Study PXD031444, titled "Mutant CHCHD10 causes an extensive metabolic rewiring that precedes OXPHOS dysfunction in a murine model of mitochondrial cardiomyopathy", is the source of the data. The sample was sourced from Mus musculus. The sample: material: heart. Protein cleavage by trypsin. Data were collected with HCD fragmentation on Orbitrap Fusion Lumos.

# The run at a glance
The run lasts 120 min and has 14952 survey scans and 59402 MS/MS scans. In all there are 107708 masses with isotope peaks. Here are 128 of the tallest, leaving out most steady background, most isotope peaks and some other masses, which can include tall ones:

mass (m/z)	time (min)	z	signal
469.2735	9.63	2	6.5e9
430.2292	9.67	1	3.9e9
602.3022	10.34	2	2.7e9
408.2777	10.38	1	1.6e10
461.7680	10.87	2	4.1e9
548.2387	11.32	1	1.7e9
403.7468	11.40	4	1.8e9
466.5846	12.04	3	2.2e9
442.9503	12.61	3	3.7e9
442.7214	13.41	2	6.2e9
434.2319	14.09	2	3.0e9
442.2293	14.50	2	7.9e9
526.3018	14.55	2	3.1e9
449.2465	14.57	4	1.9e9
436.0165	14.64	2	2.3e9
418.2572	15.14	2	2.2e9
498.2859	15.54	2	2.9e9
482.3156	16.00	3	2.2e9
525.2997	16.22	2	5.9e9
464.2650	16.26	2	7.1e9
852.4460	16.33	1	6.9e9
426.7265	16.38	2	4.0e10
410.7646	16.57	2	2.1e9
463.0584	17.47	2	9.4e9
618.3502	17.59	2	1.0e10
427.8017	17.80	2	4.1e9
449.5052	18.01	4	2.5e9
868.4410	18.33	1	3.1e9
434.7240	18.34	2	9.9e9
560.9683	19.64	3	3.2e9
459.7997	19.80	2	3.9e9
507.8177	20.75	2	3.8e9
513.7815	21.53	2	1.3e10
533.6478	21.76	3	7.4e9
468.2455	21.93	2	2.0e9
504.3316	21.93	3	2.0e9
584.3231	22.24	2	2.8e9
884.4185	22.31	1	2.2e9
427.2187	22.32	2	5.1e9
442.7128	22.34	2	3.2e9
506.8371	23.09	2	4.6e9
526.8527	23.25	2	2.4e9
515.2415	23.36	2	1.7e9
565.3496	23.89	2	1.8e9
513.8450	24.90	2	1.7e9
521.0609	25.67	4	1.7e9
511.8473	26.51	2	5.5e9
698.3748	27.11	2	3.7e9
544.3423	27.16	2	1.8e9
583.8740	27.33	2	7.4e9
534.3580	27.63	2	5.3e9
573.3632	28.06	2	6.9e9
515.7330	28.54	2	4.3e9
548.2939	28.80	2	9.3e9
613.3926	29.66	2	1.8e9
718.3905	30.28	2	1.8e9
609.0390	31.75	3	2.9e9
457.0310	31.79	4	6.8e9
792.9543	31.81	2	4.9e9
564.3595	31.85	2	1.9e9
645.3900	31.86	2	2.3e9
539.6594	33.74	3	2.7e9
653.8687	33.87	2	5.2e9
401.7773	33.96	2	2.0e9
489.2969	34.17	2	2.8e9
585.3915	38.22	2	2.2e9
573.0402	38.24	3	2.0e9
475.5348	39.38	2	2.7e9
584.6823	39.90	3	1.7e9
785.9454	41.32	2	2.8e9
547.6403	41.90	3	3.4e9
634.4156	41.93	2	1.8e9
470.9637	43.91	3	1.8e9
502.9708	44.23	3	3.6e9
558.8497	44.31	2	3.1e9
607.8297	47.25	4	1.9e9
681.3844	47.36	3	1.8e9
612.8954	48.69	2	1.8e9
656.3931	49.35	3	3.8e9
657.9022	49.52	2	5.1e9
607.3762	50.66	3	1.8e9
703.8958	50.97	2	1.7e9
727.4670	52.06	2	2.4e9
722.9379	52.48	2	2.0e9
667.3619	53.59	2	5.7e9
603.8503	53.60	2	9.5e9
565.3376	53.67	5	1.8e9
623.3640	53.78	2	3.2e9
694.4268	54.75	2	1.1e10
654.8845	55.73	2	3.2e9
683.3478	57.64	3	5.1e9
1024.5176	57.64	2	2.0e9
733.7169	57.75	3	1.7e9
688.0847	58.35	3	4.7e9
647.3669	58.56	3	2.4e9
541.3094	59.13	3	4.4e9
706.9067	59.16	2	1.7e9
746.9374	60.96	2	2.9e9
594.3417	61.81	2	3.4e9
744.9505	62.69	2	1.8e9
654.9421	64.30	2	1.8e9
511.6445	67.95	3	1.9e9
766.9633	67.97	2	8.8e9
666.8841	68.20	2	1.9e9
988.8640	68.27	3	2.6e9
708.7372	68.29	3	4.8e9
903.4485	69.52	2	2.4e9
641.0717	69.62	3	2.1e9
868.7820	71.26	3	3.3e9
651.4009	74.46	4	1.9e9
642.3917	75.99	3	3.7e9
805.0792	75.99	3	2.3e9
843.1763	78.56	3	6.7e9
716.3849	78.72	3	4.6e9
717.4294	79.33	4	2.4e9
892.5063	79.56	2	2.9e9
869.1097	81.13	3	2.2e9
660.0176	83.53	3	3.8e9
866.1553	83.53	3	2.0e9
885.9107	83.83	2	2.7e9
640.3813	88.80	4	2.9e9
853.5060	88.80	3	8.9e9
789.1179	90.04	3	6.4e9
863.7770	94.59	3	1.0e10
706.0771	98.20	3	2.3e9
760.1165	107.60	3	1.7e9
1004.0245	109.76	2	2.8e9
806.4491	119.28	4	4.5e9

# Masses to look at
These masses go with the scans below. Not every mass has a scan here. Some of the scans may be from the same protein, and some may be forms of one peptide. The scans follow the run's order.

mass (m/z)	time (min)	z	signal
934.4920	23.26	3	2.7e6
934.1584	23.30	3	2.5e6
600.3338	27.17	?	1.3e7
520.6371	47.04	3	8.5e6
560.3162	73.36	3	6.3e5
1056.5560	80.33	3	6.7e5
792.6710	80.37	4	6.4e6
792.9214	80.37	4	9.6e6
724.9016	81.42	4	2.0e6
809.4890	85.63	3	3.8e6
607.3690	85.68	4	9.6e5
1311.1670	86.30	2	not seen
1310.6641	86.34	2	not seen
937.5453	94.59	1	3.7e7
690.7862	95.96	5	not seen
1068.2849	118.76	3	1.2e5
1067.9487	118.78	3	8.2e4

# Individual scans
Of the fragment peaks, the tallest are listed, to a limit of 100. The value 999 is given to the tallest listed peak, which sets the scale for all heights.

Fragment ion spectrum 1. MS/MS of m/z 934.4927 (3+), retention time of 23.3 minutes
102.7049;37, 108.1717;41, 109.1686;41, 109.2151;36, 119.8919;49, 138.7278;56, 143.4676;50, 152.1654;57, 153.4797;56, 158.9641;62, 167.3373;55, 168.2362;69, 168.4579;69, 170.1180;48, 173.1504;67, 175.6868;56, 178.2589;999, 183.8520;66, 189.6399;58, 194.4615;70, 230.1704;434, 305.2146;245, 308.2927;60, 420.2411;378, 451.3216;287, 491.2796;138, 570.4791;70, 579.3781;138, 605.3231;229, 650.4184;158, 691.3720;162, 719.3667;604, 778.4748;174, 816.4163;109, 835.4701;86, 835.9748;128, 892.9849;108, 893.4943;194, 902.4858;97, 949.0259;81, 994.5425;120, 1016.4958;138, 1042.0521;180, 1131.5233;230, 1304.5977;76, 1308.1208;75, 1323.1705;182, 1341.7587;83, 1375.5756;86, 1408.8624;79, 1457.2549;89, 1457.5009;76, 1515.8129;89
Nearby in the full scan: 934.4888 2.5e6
Plausible peptides:
1. (+304.21)-DANNPAEN(+0.98)GDAK(+304.21)TDQAQK(+304.21) at M+1 90%
Peak assignments: cleaved tag 305.2146, b1 420.2411, y1 451.3216, b2 491.2796, y2 579.3781, b3 605.3231, y3 650.4184, a4 691.3720, b4 719.3667, y4 778.4748, b5 816.4163, y10^2 835.4701, y10^2 M+1 835.9748, y11^2 892.9849, y5 893.4943, y6 994.5425, b7 1016.4958, b8 1131.5233

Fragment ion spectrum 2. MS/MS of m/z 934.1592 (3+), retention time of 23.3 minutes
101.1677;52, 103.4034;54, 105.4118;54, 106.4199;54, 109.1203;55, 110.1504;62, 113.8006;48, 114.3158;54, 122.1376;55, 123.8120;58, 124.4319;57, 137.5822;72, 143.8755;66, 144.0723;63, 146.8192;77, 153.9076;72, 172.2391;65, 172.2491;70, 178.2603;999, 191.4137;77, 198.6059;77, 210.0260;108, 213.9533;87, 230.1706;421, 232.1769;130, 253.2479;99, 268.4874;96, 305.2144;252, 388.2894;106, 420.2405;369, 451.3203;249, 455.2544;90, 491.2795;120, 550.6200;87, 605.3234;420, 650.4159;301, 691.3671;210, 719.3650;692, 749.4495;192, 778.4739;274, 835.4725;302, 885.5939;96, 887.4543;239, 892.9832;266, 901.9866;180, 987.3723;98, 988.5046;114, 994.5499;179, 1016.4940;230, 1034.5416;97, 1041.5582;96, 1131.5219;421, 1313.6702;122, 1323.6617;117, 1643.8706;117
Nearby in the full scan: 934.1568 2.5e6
Plausible peptides:
1. (+304.21)-DANNPAEN(+0.98)GDAK(+304.21)TDQAQK(+304.21) 99%
Peak assignments: cleaved tag 305.2144, b1 420.2405, y1 451.3203, b2 491.2795, b3 605.3234, y3 650.4159, a4 691.3671, b4 719.3650, y8^2 749.4495, y4 778.4739, y10^2 835.4725, b6 887.4543, y11^2 892.9832, a7 988.5046, y6 994.5499, b7 1016.4940, y14^2 1041.5582, b8 1131.5219

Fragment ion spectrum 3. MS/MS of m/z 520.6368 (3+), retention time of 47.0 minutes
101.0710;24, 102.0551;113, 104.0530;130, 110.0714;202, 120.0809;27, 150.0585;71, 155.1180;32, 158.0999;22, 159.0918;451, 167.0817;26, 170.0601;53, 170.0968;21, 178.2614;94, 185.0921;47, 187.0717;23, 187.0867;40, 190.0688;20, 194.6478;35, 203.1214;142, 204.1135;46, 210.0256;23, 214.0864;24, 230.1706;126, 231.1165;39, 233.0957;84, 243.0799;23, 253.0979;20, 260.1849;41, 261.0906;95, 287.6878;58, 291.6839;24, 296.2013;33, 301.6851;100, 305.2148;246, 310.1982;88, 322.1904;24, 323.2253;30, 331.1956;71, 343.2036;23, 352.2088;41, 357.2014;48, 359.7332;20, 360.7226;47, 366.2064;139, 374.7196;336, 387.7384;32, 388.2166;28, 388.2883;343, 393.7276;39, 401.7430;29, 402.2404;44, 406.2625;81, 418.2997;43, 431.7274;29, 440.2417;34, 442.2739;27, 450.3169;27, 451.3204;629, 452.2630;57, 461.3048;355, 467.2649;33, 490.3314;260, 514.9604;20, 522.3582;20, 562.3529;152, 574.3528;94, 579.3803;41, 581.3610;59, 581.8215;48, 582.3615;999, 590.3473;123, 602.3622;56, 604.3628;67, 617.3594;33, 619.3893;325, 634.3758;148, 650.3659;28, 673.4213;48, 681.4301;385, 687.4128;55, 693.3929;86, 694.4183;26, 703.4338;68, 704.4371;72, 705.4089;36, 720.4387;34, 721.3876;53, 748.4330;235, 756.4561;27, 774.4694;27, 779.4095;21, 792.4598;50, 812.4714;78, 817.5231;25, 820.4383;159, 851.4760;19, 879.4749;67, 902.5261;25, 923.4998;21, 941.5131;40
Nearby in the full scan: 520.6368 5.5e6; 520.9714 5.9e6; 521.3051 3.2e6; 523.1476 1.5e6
Plausible peptides:
1. WK(+304.21)EMVMK(+304.21) 99%
Peak assignments: imm E 102.0551, imm M 104.0530, imm W 159.0918, internal MV-CO 203.1214, internal MV 231.1165, internal EM-CO 233.0957, internal EM-H2O 243.0799, internal EM 261.0906, y2^2 291.6839, b2-NH3^2 301.6851, cleaved tag 305.2148, b2^2 310.1982, b3-NH3^2 366.2064, b3^2 374.7196, b4-NH3^2 431.7274, b4^2 440.2417, y1 451.3204, precursor-NH3^3 514.9604, internal K(+304.21)E 562.3529, y2 582.3615, b2-NH3 602.3622, b2 619.3893, y3 681.4301, y6^2 687.4128, internal K(+304.21)EM 693.3929, a3 720.4387, b3 748.4330, internal K(+304.21)EMV 792.4598, y4 812.4714, a4 851.4760, b4 879.4749, y5-H2O 923.4998, y5 941.5131

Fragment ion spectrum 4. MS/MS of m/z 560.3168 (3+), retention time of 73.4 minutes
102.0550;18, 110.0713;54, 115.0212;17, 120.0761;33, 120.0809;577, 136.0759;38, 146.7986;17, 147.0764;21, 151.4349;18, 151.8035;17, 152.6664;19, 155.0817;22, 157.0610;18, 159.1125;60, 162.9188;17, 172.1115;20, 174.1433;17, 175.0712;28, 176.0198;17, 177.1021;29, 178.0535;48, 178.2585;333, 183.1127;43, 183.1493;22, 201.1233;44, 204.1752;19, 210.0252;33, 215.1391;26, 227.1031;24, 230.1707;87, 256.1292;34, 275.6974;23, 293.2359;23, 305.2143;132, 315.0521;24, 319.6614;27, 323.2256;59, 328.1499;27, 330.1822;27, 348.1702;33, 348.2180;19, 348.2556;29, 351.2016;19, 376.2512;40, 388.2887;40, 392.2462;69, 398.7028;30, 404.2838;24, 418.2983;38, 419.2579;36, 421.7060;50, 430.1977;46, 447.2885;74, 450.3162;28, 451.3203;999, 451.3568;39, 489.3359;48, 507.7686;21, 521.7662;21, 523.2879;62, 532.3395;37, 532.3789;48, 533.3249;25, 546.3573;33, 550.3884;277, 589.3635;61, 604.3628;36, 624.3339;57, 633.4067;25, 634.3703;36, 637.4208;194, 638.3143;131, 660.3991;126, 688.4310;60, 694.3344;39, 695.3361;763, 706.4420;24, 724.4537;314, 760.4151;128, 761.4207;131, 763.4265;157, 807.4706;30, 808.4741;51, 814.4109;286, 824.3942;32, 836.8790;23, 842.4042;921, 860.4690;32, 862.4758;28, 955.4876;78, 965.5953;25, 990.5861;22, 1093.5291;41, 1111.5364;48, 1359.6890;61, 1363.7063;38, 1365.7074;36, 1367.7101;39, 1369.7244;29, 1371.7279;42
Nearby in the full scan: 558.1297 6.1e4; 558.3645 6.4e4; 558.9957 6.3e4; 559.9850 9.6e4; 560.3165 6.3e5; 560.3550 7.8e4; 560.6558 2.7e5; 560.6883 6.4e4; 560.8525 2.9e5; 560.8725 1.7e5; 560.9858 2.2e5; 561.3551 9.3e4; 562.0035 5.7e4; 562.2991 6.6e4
Plausible peptides:
1. (+304.21)-SMDGFLSSVK(+304.21) 99%
Peak assignments: imm F 120.0809, internal SS-CO 147.0764, internal SS-H2O 157.0610, internal SS 175.0712, internal LS-H2O 183.1127, internal LS 201.1233, y2^2 275.6974, cleaved tag 305.2143, b1 392.2462, y1 451.3203, b2 523.2879, y2-H2O 532.3789, y2 550.3884, y3 637.4208, b3 638.3143, b4 695.3361, y4-H2O 706.4420, y4 724.4537, a5 814.4109, b5-H2O 824.3942, b5 842.4042, b6 955.4876, b8-H2O 1111.5364

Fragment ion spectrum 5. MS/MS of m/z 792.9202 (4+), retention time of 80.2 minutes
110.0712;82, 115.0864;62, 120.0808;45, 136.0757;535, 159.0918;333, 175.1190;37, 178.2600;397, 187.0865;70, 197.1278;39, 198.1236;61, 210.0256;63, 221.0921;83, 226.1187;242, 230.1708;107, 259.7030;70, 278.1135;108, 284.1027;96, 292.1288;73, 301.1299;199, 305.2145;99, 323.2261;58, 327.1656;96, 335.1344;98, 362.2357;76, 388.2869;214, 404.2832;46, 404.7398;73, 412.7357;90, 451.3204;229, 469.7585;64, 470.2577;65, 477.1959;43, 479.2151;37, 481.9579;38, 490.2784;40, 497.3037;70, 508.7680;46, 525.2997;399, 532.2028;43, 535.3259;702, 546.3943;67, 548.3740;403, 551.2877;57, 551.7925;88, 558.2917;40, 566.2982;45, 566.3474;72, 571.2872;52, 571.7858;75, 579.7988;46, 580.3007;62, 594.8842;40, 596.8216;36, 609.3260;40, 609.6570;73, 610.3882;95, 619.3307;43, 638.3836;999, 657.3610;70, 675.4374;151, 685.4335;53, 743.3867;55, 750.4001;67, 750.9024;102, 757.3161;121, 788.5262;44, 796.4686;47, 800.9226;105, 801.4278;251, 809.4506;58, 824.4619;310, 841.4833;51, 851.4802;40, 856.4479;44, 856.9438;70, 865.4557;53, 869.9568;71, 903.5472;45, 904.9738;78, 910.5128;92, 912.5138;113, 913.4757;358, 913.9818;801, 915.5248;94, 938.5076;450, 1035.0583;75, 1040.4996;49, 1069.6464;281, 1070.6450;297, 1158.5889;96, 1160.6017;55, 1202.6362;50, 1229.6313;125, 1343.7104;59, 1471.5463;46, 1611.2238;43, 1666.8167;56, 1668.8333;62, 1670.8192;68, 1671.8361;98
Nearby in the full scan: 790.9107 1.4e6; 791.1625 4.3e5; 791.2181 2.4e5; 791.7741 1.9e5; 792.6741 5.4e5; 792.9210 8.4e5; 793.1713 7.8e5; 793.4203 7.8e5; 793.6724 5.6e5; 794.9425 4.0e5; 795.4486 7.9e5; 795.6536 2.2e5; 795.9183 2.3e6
Plausible peptides:
1. (+304.21)-GYIWNYGALPQTWEDPHLRDK(+304.21) at M+1 95%
Peak assignments: imm H 110.0712, imm Y 136.0757, imm W 159.0918, internal PQ-CO 198.1236, internal YG 221.0921, internal PQ 226.1187, internal NY 278.1135, internal YGA 292.1288, internal WN 301.1299, cleaved tag 305.2145, internal PQT 327.1656, internal NYG 335.1344, b1 362.2357, y1 451.3204, a2 497.3037, b2 525.2997, internal TWED 532.2028, y6^2 535.3259, y2 566.3474, y12^3 609.3260, y12^3 M+1 609.6570, a3 610.3882, internal PHLRD 619.3307, b3 638.3836, y8^2 657.3610, y9^2 750.4001, y9^2 M+1 750.9024, internal PQTWED 757.3161, a4 796.4686, y10^2 800.9226, y10^2 M+1 801.4278, b4 824.4619, y11-NH3^2 856.4479, y11-NH3^2 M+1 856.9438, y12-NH3^2 904.9738, a5 910.5128, y12^2 913.4757, y12^2 M+1 913.9818, b5 938.5076, y6 1069.6464, y6 M+1 1070.6450, b7 1158.5889, b8 1229.6313

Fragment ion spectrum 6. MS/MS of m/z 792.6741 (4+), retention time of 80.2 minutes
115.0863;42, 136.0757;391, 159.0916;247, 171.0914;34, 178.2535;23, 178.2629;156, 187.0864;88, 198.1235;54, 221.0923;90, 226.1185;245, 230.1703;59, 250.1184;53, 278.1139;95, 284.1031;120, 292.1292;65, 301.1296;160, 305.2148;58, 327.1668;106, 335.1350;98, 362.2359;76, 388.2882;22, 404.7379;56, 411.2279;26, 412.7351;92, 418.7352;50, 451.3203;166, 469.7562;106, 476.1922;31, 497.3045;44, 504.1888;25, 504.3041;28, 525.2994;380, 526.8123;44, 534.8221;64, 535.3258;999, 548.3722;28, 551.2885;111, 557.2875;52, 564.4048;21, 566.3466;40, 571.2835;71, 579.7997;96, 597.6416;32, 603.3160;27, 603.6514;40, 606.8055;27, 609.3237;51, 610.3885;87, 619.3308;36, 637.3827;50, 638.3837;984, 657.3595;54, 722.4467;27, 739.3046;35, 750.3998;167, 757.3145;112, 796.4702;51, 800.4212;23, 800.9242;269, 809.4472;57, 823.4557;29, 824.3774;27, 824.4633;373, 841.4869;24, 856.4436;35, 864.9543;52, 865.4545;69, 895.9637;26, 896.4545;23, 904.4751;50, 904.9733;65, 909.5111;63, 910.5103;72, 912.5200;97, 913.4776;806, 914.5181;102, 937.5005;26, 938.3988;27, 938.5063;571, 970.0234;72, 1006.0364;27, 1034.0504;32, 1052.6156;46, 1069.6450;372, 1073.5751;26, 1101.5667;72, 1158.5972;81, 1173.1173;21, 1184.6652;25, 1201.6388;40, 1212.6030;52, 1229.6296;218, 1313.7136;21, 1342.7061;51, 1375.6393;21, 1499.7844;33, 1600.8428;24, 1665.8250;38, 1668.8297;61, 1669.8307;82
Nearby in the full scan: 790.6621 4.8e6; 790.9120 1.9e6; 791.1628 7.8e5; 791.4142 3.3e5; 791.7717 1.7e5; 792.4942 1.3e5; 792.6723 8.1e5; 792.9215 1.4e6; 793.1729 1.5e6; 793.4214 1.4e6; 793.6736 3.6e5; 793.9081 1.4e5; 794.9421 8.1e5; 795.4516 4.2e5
Plausible peptides:
1. (+304.21)-GYIWNYGALPQTWEDPHLRDK(+304.21) 99%
Peak assignments: imm Y 136.0757, imm W 159.0916, internal PQ-CO 198.1235, internal YG 221.0923, internal PQ 226.1185, internal NY-CO 250.1184, internal NY 278.1139, internal YGA 292.1292, internal WN 301.1296, cleaved tag 305.2148, internal PQT 327.1668, internal NYG 335.1350, b1 362.2359, y1 451.3203, a2 497.3045, internal PHLR 504.3041, b2 525.2994, y6-NH3^2 526.8123, y6^2 535.3258, y2 566.3466, y12^3 609.3237, a3 610.3885, internal PHLRD 619.3308, b3 638.3837, y8^2 657.3595, y3 722.4467, y9^2 750.3998, internal PQTWED 757.3145, a4 796.4702, y10^2 800.9242, b4 824.4633, y11-NH3^2 856.4436, y11^2 864.9543, y11^2 M+1 865.4545, y12-H2O^2 904.4751, y12-NH3^2 904.9733, a5 910.5103, y12^2 913.4776, b5 938.5063, y13^2 970.0234, y15^2 1034.0504, y6-NH3 1052.6156, y6 1069.6450, a6 1073.5751, b6 1101.5667, b7 1158.5972, y7 1184.6652, a8 1201.6388, b8-NH3 1212.6030, b8 1229.6296, y8 1313.7136, b9 1342.7061, y9 1499.7844, y10 1600.8428

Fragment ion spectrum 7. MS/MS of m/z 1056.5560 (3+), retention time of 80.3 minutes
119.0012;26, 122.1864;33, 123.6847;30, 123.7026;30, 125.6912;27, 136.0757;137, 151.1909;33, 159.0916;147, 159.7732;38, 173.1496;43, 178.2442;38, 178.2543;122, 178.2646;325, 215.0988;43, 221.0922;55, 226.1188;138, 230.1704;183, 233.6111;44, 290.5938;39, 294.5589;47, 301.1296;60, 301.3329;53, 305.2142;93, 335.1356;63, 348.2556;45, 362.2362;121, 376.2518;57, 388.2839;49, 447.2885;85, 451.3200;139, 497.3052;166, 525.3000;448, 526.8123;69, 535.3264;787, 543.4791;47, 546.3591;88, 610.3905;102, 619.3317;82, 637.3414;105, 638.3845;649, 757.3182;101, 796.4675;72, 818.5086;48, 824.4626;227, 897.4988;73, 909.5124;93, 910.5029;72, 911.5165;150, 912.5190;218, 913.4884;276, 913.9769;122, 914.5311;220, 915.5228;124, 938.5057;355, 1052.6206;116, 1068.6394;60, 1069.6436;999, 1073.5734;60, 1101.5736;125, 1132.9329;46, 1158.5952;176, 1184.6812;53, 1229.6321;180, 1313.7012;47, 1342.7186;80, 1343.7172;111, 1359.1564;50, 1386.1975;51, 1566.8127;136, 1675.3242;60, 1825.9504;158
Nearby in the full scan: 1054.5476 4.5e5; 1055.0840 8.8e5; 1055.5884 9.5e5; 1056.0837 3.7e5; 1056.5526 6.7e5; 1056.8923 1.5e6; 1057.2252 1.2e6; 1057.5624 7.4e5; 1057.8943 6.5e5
The same neutral mass as scan 6, at another charge and at about the same time. Recurring here: scan 6's b8, b9, y1, y6, y6^2, y7, y8 and y12^2.
Plausible peptides:
1. (+304.21)-GYIWNYGALPQTWEDPHLRDK(+304.21) 99%
Peak assignments: imm Y 136.0757, imm W 159.0916, internal YG 221.0922, internal PQ 226.1188, internal WN 301.1296, cleaved tag 305.2142, internal NYG 335.1356, b1 362.2362, y1 451.3200, a2 497.3052, b2 525.3000, y6-NH3^2 526.8123, y6^2 535.3264, a3 610.3905, internal PHLRD 619.3317, b3 638.3845, internal PQTWED 757.3182, a4 796.4675, y4-NH3 818.5086, b4 824.4626, y12^2 913.4884, b5 938.5057, y6-NH3 1052.6206, y6 1069.6436, a6 1073.5734, b6 1101.5736, b7 1158.5952, y7 1184.6812, b8 1229.6321, y8 1313.7012, b9 1342.7186, b9 M+1 1343.7172, y12 1825.9504

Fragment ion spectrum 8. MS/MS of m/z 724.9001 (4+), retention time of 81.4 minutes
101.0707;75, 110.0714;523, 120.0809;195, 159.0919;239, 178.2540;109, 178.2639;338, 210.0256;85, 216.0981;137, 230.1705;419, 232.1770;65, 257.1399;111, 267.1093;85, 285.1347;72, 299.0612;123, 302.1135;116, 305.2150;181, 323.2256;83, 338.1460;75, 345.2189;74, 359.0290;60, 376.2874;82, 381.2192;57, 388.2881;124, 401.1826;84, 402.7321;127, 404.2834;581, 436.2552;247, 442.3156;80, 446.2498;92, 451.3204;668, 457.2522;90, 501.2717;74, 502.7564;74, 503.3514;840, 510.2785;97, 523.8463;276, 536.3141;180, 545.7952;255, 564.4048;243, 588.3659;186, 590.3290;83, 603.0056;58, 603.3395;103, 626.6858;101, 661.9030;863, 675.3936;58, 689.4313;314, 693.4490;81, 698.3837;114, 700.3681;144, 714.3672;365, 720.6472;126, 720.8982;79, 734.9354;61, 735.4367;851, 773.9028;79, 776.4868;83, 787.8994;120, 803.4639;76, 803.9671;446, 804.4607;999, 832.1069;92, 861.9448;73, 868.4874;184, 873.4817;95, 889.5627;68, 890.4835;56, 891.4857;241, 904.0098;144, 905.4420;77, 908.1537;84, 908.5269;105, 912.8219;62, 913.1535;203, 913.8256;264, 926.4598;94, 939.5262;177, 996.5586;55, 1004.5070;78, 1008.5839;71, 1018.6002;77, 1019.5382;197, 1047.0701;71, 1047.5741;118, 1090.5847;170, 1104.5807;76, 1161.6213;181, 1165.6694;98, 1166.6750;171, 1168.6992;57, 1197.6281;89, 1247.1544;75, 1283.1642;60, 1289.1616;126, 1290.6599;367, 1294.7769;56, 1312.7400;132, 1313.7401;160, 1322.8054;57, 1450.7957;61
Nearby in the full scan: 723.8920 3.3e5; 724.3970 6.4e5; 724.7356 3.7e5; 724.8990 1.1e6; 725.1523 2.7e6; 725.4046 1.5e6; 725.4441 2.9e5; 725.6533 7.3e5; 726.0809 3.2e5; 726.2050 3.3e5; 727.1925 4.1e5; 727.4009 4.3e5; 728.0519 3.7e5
Plausible peptides:
1. (+304.21)-VVWDSQAAEHFFEYK(+304.21)K(+304.21) 99%
Peak assignments: imm Q 101.0707, imm H 110.0714, imm F 120.0809, imm W 159.0919, internal SQ 216.0981, internal HF-CO 257.1399, internal EH 267.1093, internal HF 285.1347, internal WD 302.1135, cleaved tag 305.2150, internal AEH 338.1460, a1 376.2874, internal VWD 401.1826, b1 404.2834, y2^2 442.3156, y1 451.3204, b2 503.3514, y3^2 523.8463, y7^3 536.3141, y4^2 588.3659, y9^3 603.0056, y9^3 M+1 603.3395, y10^3 626.6858, y5^2 661.9030, b3 689.4313, y12^3 698.3837, b10^2 714.3672, precursor-NH3^4 720.6472, precursor-NH3^4 M+1 720.8982, y6^2 735.4367, b11^2 787.8994, y7^2 803.9671, b4 804.4607, y8^2 868.4874, b5-H2O 873.4817, b5 891.4857, y9^2 904.0098, y10^2 939.5262, y12^2 1047.0701, y12^2 M+1 1047.5741, b7 1090.5847, y13^2 1104.5807, b8 1161.6213, y14^2 1197.6281, y15^2 1247.1544, b9 1290.6599, y5 1322.8054

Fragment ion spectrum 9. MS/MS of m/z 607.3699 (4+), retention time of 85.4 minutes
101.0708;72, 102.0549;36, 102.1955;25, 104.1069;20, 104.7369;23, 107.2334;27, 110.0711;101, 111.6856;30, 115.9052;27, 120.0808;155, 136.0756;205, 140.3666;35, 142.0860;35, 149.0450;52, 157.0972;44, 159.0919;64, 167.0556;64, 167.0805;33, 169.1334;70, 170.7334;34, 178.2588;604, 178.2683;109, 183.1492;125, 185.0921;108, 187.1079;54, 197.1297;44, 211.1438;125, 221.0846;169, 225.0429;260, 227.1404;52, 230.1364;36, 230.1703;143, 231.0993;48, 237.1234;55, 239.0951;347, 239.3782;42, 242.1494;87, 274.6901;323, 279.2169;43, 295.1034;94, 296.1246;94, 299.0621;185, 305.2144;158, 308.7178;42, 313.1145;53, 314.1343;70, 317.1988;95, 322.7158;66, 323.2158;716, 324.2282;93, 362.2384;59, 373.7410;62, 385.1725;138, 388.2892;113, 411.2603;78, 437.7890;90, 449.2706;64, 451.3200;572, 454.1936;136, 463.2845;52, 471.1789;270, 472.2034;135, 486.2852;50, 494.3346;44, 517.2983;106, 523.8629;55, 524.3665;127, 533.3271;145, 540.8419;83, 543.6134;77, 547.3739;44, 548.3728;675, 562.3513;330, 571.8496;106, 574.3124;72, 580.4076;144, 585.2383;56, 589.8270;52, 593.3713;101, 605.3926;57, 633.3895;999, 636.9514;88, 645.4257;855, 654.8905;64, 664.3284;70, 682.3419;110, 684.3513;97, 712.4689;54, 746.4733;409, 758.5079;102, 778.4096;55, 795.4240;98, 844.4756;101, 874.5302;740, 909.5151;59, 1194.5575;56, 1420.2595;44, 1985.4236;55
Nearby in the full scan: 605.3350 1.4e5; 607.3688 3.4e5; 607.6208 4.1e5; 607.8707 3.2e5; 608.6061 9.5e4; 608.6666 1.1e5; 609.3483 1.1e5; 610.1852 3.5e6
Plausible peptides:
1. (+304.21)-GSLALQPSEASPLLLPPK(+304.21) 99%
Peak assignments: imm Q 101.0708, imm E 102.0549, internal PS-CO 157.0972, internal PS-H2O 167.0805, internal PL-CO 183.1492, internal PS 185.0921, internal PL 211.1438, internal LQ 242.1494, y2^2 274.6901, internal PSE-H2O 296.1246, cleaved tag 305.2144, internal PSE 314.1343, y3^2 323.2158, internal PLL 324.2282, b1 362.2384, internal PSEA 385.1725, internal SPLL 411.2603, b2 449.2706, y1 451.3200, internal PSEAS 472.2034, y2 548.3728, b3 562.3513, a4 605.3926, b4 633.3895, y3 645.4257, b5 746.4733, y4 758.5079, b6 874.5302

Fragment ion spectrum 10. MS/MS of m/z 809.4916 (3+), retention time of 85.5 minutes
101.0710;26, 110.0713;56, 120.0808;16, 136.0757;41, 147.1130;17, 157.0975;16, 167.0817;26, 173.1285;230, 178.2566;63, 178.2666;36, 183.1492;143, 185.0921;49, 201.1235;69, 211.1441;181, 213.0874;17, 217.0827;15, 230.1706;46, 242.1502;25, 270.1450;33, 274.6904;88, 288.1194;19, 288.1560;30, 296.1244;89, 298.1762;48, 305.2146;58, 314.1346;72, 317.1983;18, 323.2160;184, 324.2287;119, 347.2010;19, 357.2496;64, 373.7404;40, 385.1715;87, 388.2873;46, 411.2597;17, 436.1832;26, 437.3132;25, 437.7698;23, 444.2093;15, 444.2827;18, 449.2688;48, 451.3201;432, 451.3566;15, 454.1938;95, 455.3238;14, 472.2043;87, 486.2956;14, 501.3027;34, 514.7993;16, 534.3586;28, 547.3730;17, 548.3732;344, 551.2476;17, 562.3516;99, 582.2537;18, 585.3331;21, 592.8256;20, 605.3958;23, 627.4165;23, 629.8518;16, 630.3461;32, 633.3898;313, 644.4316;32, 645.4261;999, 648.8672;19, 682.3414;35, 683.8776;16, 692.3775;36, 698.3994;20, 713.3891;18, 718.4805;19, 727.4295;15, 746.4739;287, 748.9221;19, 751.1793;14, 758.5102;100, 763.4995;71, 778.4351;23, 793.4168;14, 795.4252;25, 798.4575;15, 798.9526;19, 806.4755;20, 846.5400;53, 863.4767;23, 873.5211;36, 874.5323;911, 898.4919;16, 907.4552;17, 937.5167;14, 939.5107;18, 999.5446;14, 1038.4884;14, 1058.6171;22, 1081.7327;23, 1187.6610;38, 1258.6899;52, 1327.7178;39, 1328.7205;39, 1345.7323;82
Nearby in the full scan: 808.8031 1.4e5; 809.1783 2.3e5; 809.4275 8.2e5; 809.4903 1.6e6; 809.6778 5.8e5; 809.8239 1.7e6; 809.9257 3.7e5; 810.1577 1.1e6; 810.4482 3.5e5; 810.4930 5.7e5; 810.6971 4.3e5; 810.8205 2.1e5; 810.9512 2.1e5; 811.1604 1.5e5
The same neutral mass as scan 9, at another charge and at about the same time. Shared peaks include that scan's b5, b6, y1, y2, y2^2, y3, y3^2 and y4.
Plausible peptides:
1. (+304.21)-GSLALQPSEASPLLLPPK(+304.21) 99%
Peak assignments: imm Q 101.0710, internal PS-CO 157.0975, internal PS-H2O 167.0817, internal SL-CO 173.1285, internal PL-CO 183.1492, internal PS 185.0921, internal SL 201.1235, internal PL 211.1441, internal SE 217.0827, internal LQ 242.1502, y2^2 274.6904, internal SEA 288.1194, internal PSE-H2O 296.1244, internal SPL 298.1762, cleaved tag 305.2146, internal PSE 314.1346, y3^2 323.2160, internal PLL 324.2287, internal PSEA 385.1715, internal SPLL 411.2597, internal PLLL 437.3132, b2 449.2688, y1 451.3201, internal PSEAS 472.2043, a3 534.3586, y2 548.3732, b3 562.3516, a4 605.3958, y3-H2O 627.4165, b4 633.3898, y3 645.4261, a5 718.4805, b5 746.4739, y4 758.5102, a6 846.5400, b6 874.5323, b8 1058.6171, y7 1081.7327, b9 1187.6610, b10 1258.6899, b11-H2O 1327.7178, b11-H2O M+1 1328.7205, b11 1345.7323

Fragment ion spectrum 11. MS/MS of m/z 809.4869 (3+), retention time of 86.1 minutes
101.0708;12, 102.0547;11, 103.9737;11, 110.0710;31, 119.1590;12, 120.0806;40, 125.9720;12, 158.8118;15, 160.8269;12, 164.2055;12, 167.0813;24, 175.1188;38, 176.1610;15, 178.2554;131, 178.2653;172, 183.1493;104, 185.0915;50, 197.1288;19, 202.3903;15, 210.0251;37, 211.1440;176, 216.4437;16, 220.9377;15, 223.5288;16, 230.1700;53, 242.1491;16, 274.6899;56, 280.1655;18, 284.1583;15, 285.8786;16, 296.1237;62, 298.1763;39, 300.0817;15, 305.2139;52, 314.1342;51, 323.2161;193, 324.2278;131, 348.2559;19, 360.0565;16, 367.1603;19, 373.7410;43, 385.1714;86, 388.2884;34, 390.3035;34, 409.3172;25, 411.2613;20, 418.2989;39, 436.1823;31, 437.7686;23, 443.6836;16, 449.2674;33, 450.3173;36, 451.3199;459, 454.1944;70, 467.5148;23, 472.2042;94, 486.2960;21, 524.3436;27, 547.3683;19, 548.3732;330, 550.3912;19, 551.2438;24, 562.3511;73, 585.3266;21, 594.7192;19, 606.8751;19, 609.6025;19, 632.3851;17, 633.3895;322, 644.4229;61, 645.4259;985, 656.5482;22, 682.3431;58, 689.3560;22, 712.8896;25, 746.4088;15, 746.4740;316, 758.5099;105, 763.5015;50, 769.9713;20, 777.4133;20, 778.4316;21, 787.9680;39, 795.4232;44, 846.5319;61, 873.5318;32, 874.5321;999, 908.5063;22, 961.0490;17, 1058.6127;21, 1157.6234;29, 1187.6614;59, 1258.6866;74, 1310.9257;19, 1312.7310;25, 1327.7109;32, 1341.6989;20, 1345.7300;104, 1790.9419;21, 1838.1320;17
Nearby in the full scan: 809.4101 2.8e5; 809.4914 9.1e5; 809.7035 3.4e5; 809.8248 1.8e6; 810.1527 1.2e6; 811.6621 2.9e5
The same neutral mass as scan 9, at another charge. Shared peaks include scan 9's b5, b6, y1, y2, y2^2, y3, y3^2 and y4.
Plausible peptides:
1. (+304.21)-GSLALQPSEASPLLLPPK(+304.21) 99%
Peak assignments: imm Q 101.0708, imm E 102.0547, internal PS-H2O 167.0813, internal PL-CO 183.1493, internal PS 185.0915, internal PL 211.1440, internal LQ 242.1491, y2^2 274.6899, internal SPL-H2O 280.1655, internal PSE-H2O 296.1237, internal SPL 298.1763, cleaved tag 305.2139, internal PSE 314.1342, y3^2 323.2161, internal PLL 324.2278, internal PSEA 385.1714, internal SPLL 411.2613, b2 449.2674, y1 451.3199, internal PSEAS 472.2042, y2 548.3732, b3 562.3511, b4 633.3895, y3 645.4259, b5 746.4740, y4 758.5099, a6 846.5319, b6 874.5321, b8 1058.6127, b9 1187.6614, b10 1258.6866, b11-H2O 1327.7109, b11 1345.7300

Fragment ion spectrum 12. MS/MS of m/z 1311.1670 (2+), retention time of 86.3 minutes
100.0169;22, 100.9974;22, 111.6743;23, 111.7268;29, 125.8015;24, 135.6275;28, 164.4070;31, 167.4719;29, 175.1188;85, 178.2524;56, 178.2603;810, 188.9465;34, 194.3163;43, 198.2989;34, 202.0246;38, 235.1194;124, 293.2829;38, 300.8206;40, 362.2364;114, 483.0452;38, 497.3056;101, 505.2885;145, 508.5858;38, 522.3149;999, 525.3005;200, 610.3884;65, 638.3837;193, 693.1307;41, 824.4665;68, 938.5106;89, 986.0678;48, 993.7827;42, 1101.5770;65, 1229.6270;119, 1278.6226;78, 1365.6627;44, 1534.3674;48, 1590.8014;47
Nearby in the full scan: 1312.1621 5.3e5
Plausible peptides:
1. (+304.21)-GYIWNYGALPQTWEDPHLR at M+1 99%
Peak assignments: y1 175.1188, internal PH 235.1194, b1 362.2364, a2 497.3056, y4-NH3 505.2885, y4 522.3149, b2 525.3005, a3 610.3884, b3 638.3837, b4 824.4665, b5 938.5106, b6 1101.5770, b8 1229.6270, y10 1278.6226

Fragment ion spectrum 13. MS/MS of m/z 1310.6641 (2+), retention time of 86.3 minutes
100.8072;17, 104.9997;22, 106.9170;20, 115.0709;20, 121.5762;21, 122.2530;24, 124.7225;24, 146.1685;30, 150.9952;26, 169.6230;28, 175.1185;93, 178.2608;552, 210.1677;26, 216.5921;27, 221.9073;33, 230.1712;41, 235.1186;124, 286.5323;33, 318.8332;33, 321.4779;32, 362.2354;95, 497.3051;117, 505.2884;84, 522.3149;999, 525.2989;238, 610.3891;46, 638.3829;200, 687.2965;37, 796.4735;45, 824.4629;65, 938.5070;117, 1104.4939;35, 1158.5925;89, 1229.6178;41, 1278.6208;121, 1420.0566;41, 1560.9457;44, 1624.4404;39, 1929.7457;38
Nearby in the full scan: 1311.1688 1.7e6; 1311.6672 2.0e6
Compared with scan 7, this peptide measures about 547.33 Da lighter. Shared peaks include scan 7's b1, b2, b3, b4, b5, b7 and b8. Moved by the same mass: scan 7's y6 to 522.3149 (y4 here), y12 to 1278.6208 (y10 here).
Plausible peptides:
1. (+304.21)-GYIWNYGALPQTWEDPHLR 99%
Peak assignments: y1 175.1185, internal PH 235.1186, b1 362.2354, a2 497.3051, y4-NH3 505.2884, y4 522.3149, b2 525.2989, a3 610.3891, b3 638.3829, b4 824.4629, b5 938.5070, b7 1158.5925, b8 1229.6178, y10 1278.6208

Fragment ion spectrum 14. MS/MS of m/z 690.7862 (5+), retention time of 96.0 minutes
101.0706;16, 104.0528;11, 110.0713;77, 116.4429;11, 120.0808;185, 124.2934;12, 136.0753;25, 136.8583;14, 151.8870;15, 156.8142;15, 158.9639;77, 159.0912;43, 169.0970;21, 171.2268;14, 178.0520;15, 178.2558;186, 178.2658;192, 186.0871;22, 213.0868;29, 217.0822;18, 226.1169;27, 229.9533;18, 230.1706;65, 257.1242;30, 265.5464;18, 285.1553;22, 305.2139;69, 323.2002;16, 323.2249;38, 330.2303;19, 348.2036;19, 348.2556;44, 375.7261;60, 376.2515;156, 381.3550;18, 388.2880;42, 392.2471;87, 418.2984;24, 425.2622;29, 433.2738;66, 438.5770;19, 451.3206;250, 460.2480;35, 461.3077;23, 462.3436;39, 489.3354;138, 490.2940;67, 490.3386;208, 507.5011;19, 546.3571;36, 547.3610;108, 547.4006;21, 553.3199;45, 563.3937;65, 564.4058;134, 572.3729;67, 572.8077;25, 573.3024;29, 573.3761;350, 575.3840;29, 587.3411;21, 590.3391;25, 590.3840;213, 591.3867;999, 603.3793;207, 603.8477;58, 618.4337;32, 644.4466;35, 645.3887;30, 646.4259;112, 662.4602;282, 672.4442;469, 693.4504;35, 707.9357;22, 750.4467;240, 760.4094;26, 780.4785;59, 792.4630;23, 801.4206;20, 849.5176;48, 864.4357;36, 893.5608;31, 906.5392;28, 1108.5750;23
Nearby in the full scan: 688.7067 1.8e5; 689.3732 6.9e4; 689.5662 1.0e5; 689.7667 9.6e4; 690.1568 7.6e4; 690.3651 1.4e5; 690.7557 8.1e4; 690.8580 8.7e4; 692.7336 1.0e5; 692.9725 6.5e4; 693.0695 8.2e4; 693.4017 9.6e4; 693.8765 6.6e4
Plausible peptides:
1. (+304.21)-GAGLFVGQAGTADPDK(+304.21)FQGMISELK(+304.21) 90%
Peak assignments: imm Q 101.0706, imm M 104.0528, imm F 120.0808, internal GQA 257.1242, internal VGQ 285.1553, cleaved tag 305.2139, b2 433.2738, y1 451.3206, b3 490.2940, y2 564.4058, a4 575.3840, b4 603.3793, internal PDK(+304.21) 645.3887, y3 693.4504, b5 750.4467, y4 780.4785, internal PDK(+304.21)F 792.4630, b6 849.5176, y5 893.5608, b7 906.5392

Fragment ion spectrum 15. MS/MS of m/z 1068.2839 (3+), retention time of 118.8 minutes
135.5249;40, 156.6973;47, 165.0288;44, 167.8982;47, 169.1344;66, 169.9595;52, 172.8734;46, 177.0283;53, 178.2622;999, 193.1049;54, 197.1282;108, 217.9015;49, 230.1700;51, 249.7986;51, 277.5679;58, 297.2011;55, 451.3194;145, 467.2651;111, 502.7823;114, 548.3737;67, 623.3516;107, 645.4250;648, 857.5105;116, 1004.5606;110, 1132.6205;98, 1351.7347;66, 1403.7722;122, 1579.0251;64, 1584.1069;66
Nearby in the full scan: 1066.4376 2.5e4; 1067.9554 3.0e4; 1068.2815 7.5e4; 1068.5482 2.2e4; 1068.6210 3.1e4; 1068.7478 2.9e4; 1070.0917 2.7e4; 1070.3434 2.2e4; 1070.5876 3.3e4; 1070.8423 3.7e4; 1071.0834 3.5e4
Plausible peptides:
1. (+304.21)-LLTEDGAQLSAPVVLSVLYAPDPPK(+304.21) at M+1 90%
Peak assignments: y1 451.3194, y2 548.3737, y3 645.4250, y5 857.5105, b7 1004.5606, b8 1132.6205, b11 1403.7722

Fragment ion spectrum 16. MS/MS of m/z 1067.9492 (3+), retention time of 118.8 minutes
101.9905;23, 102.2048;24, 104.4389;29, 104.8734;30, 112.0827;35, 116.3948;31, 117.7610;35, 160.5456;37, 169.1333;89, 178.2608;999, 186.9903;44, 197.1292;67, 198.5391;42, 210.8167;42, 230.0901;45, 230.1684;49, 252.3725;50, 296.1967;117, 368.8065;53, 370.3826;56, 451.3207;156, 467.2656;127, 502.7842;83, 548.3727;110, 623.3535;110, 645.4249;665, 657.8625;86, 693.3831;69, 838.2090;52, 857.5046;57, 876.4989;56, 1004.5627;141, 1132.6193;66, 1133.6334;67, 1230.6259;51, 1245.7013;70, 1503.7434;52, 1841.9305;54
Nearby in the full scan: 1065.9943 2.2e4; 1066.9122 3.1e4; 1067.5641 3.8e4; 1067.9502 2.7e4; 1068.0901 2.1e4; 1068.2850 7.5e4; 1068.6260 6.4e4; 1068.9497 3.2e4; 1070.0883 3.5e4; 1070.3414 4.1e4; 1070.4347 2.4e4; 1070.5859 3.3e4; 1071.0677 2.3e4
Plausible peptides:
1. (+304.21)-LLTEDGAQLSAPVVLSVLYAPDPPK(+304.21) 90%
Peak assignments: internal PVV 296.1967, y1 451.3207, y2 548.3727, y3 645.4249, y5 857.5046, b5 876.4989, b7 1004.5627, b8 1132.6193, b9 1245.7013

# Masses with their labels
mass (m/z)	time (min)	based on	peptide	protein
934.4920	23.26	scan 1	(+304.21)-DANNPAEN(+0.98)GDAK(+304.21)TDQAQK(+304.21) at M+1	Hmgn2
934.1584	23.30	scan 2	(+304.21)-DANNPAEN(+0.98)GDAK(+304.21)TDQAQK(+304.21)	Hmgn2
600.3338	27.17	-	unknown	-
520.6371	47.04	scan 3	WK(+304.21)EMVMK(+304.21)	Ppa2
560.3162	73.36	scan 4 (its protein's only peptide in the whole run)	(+304.21)-SMDGFLSSVK(+304.21)	Appl2 (rests on one peptide)
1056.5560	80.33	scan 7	(+304.21)-GYIWNYGALPQTWEDPHLRDK(+304.21)	Ppa2
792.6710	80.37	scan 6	(+304.21)-GYIWNYGALPQTWEDPHLRDK(+304.21)	Ppa2
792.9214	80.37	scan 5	(+304.21)-GYIWNYGALPQTWEDPHLRDK(+304.21) at M+1	Ppa2
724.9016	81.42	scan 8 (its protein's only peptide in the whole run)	(+304.21)-VVWDSQAAEHFFEYK(+304.21)K(+304.21)	Chid1 (rests on one peptide)
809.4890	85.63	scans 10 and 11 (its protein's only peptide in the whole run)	(+304.21)-GSLALQPSEASPLLLPPK(+304.21)	Nudt13 (rests on one peptide)
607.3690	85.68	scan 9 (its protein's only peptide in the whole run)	(+304.21)-GSLALQPSEASPLLLPPK(+304.21)	Nudt13 (rests on one peptide)
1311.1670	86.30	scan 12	(+304.21)-GYIWNYGALPQTWEDPHLR at M+1	Ppa2
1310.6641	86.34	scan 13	(+304.21)-GYIWNYGALPQTWEDPHLR	Ppa2
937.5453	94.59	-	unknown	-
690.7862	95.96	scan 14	(+304.21)-GAGLFVGQAGTADPDK(+304.21)FQGMISELK(+304.21)	Col18a1
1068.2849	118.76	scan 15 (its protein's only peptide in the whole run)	(+304.21)-LLTEDGAQLSAPVVLSVLYAPDPPK(+304.21) at M+1	Siglec1 (rests on one peptide)
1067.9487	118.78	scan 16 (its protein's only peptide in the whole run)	(+304.21)-LLTEDGAQLSAPVVLSVLYAPDPPK(+304.21)	Siglec1 (rests on one peptide)

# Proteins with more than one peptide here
- Scans 3, 5, 6, 7, 12 and 13: 3 peptides of Inorganic pyrophosphatase 2, mitochondrial (Ppa2, Q91VM9). These scans cover residues 132-152 and 270-276 of its 330 residues.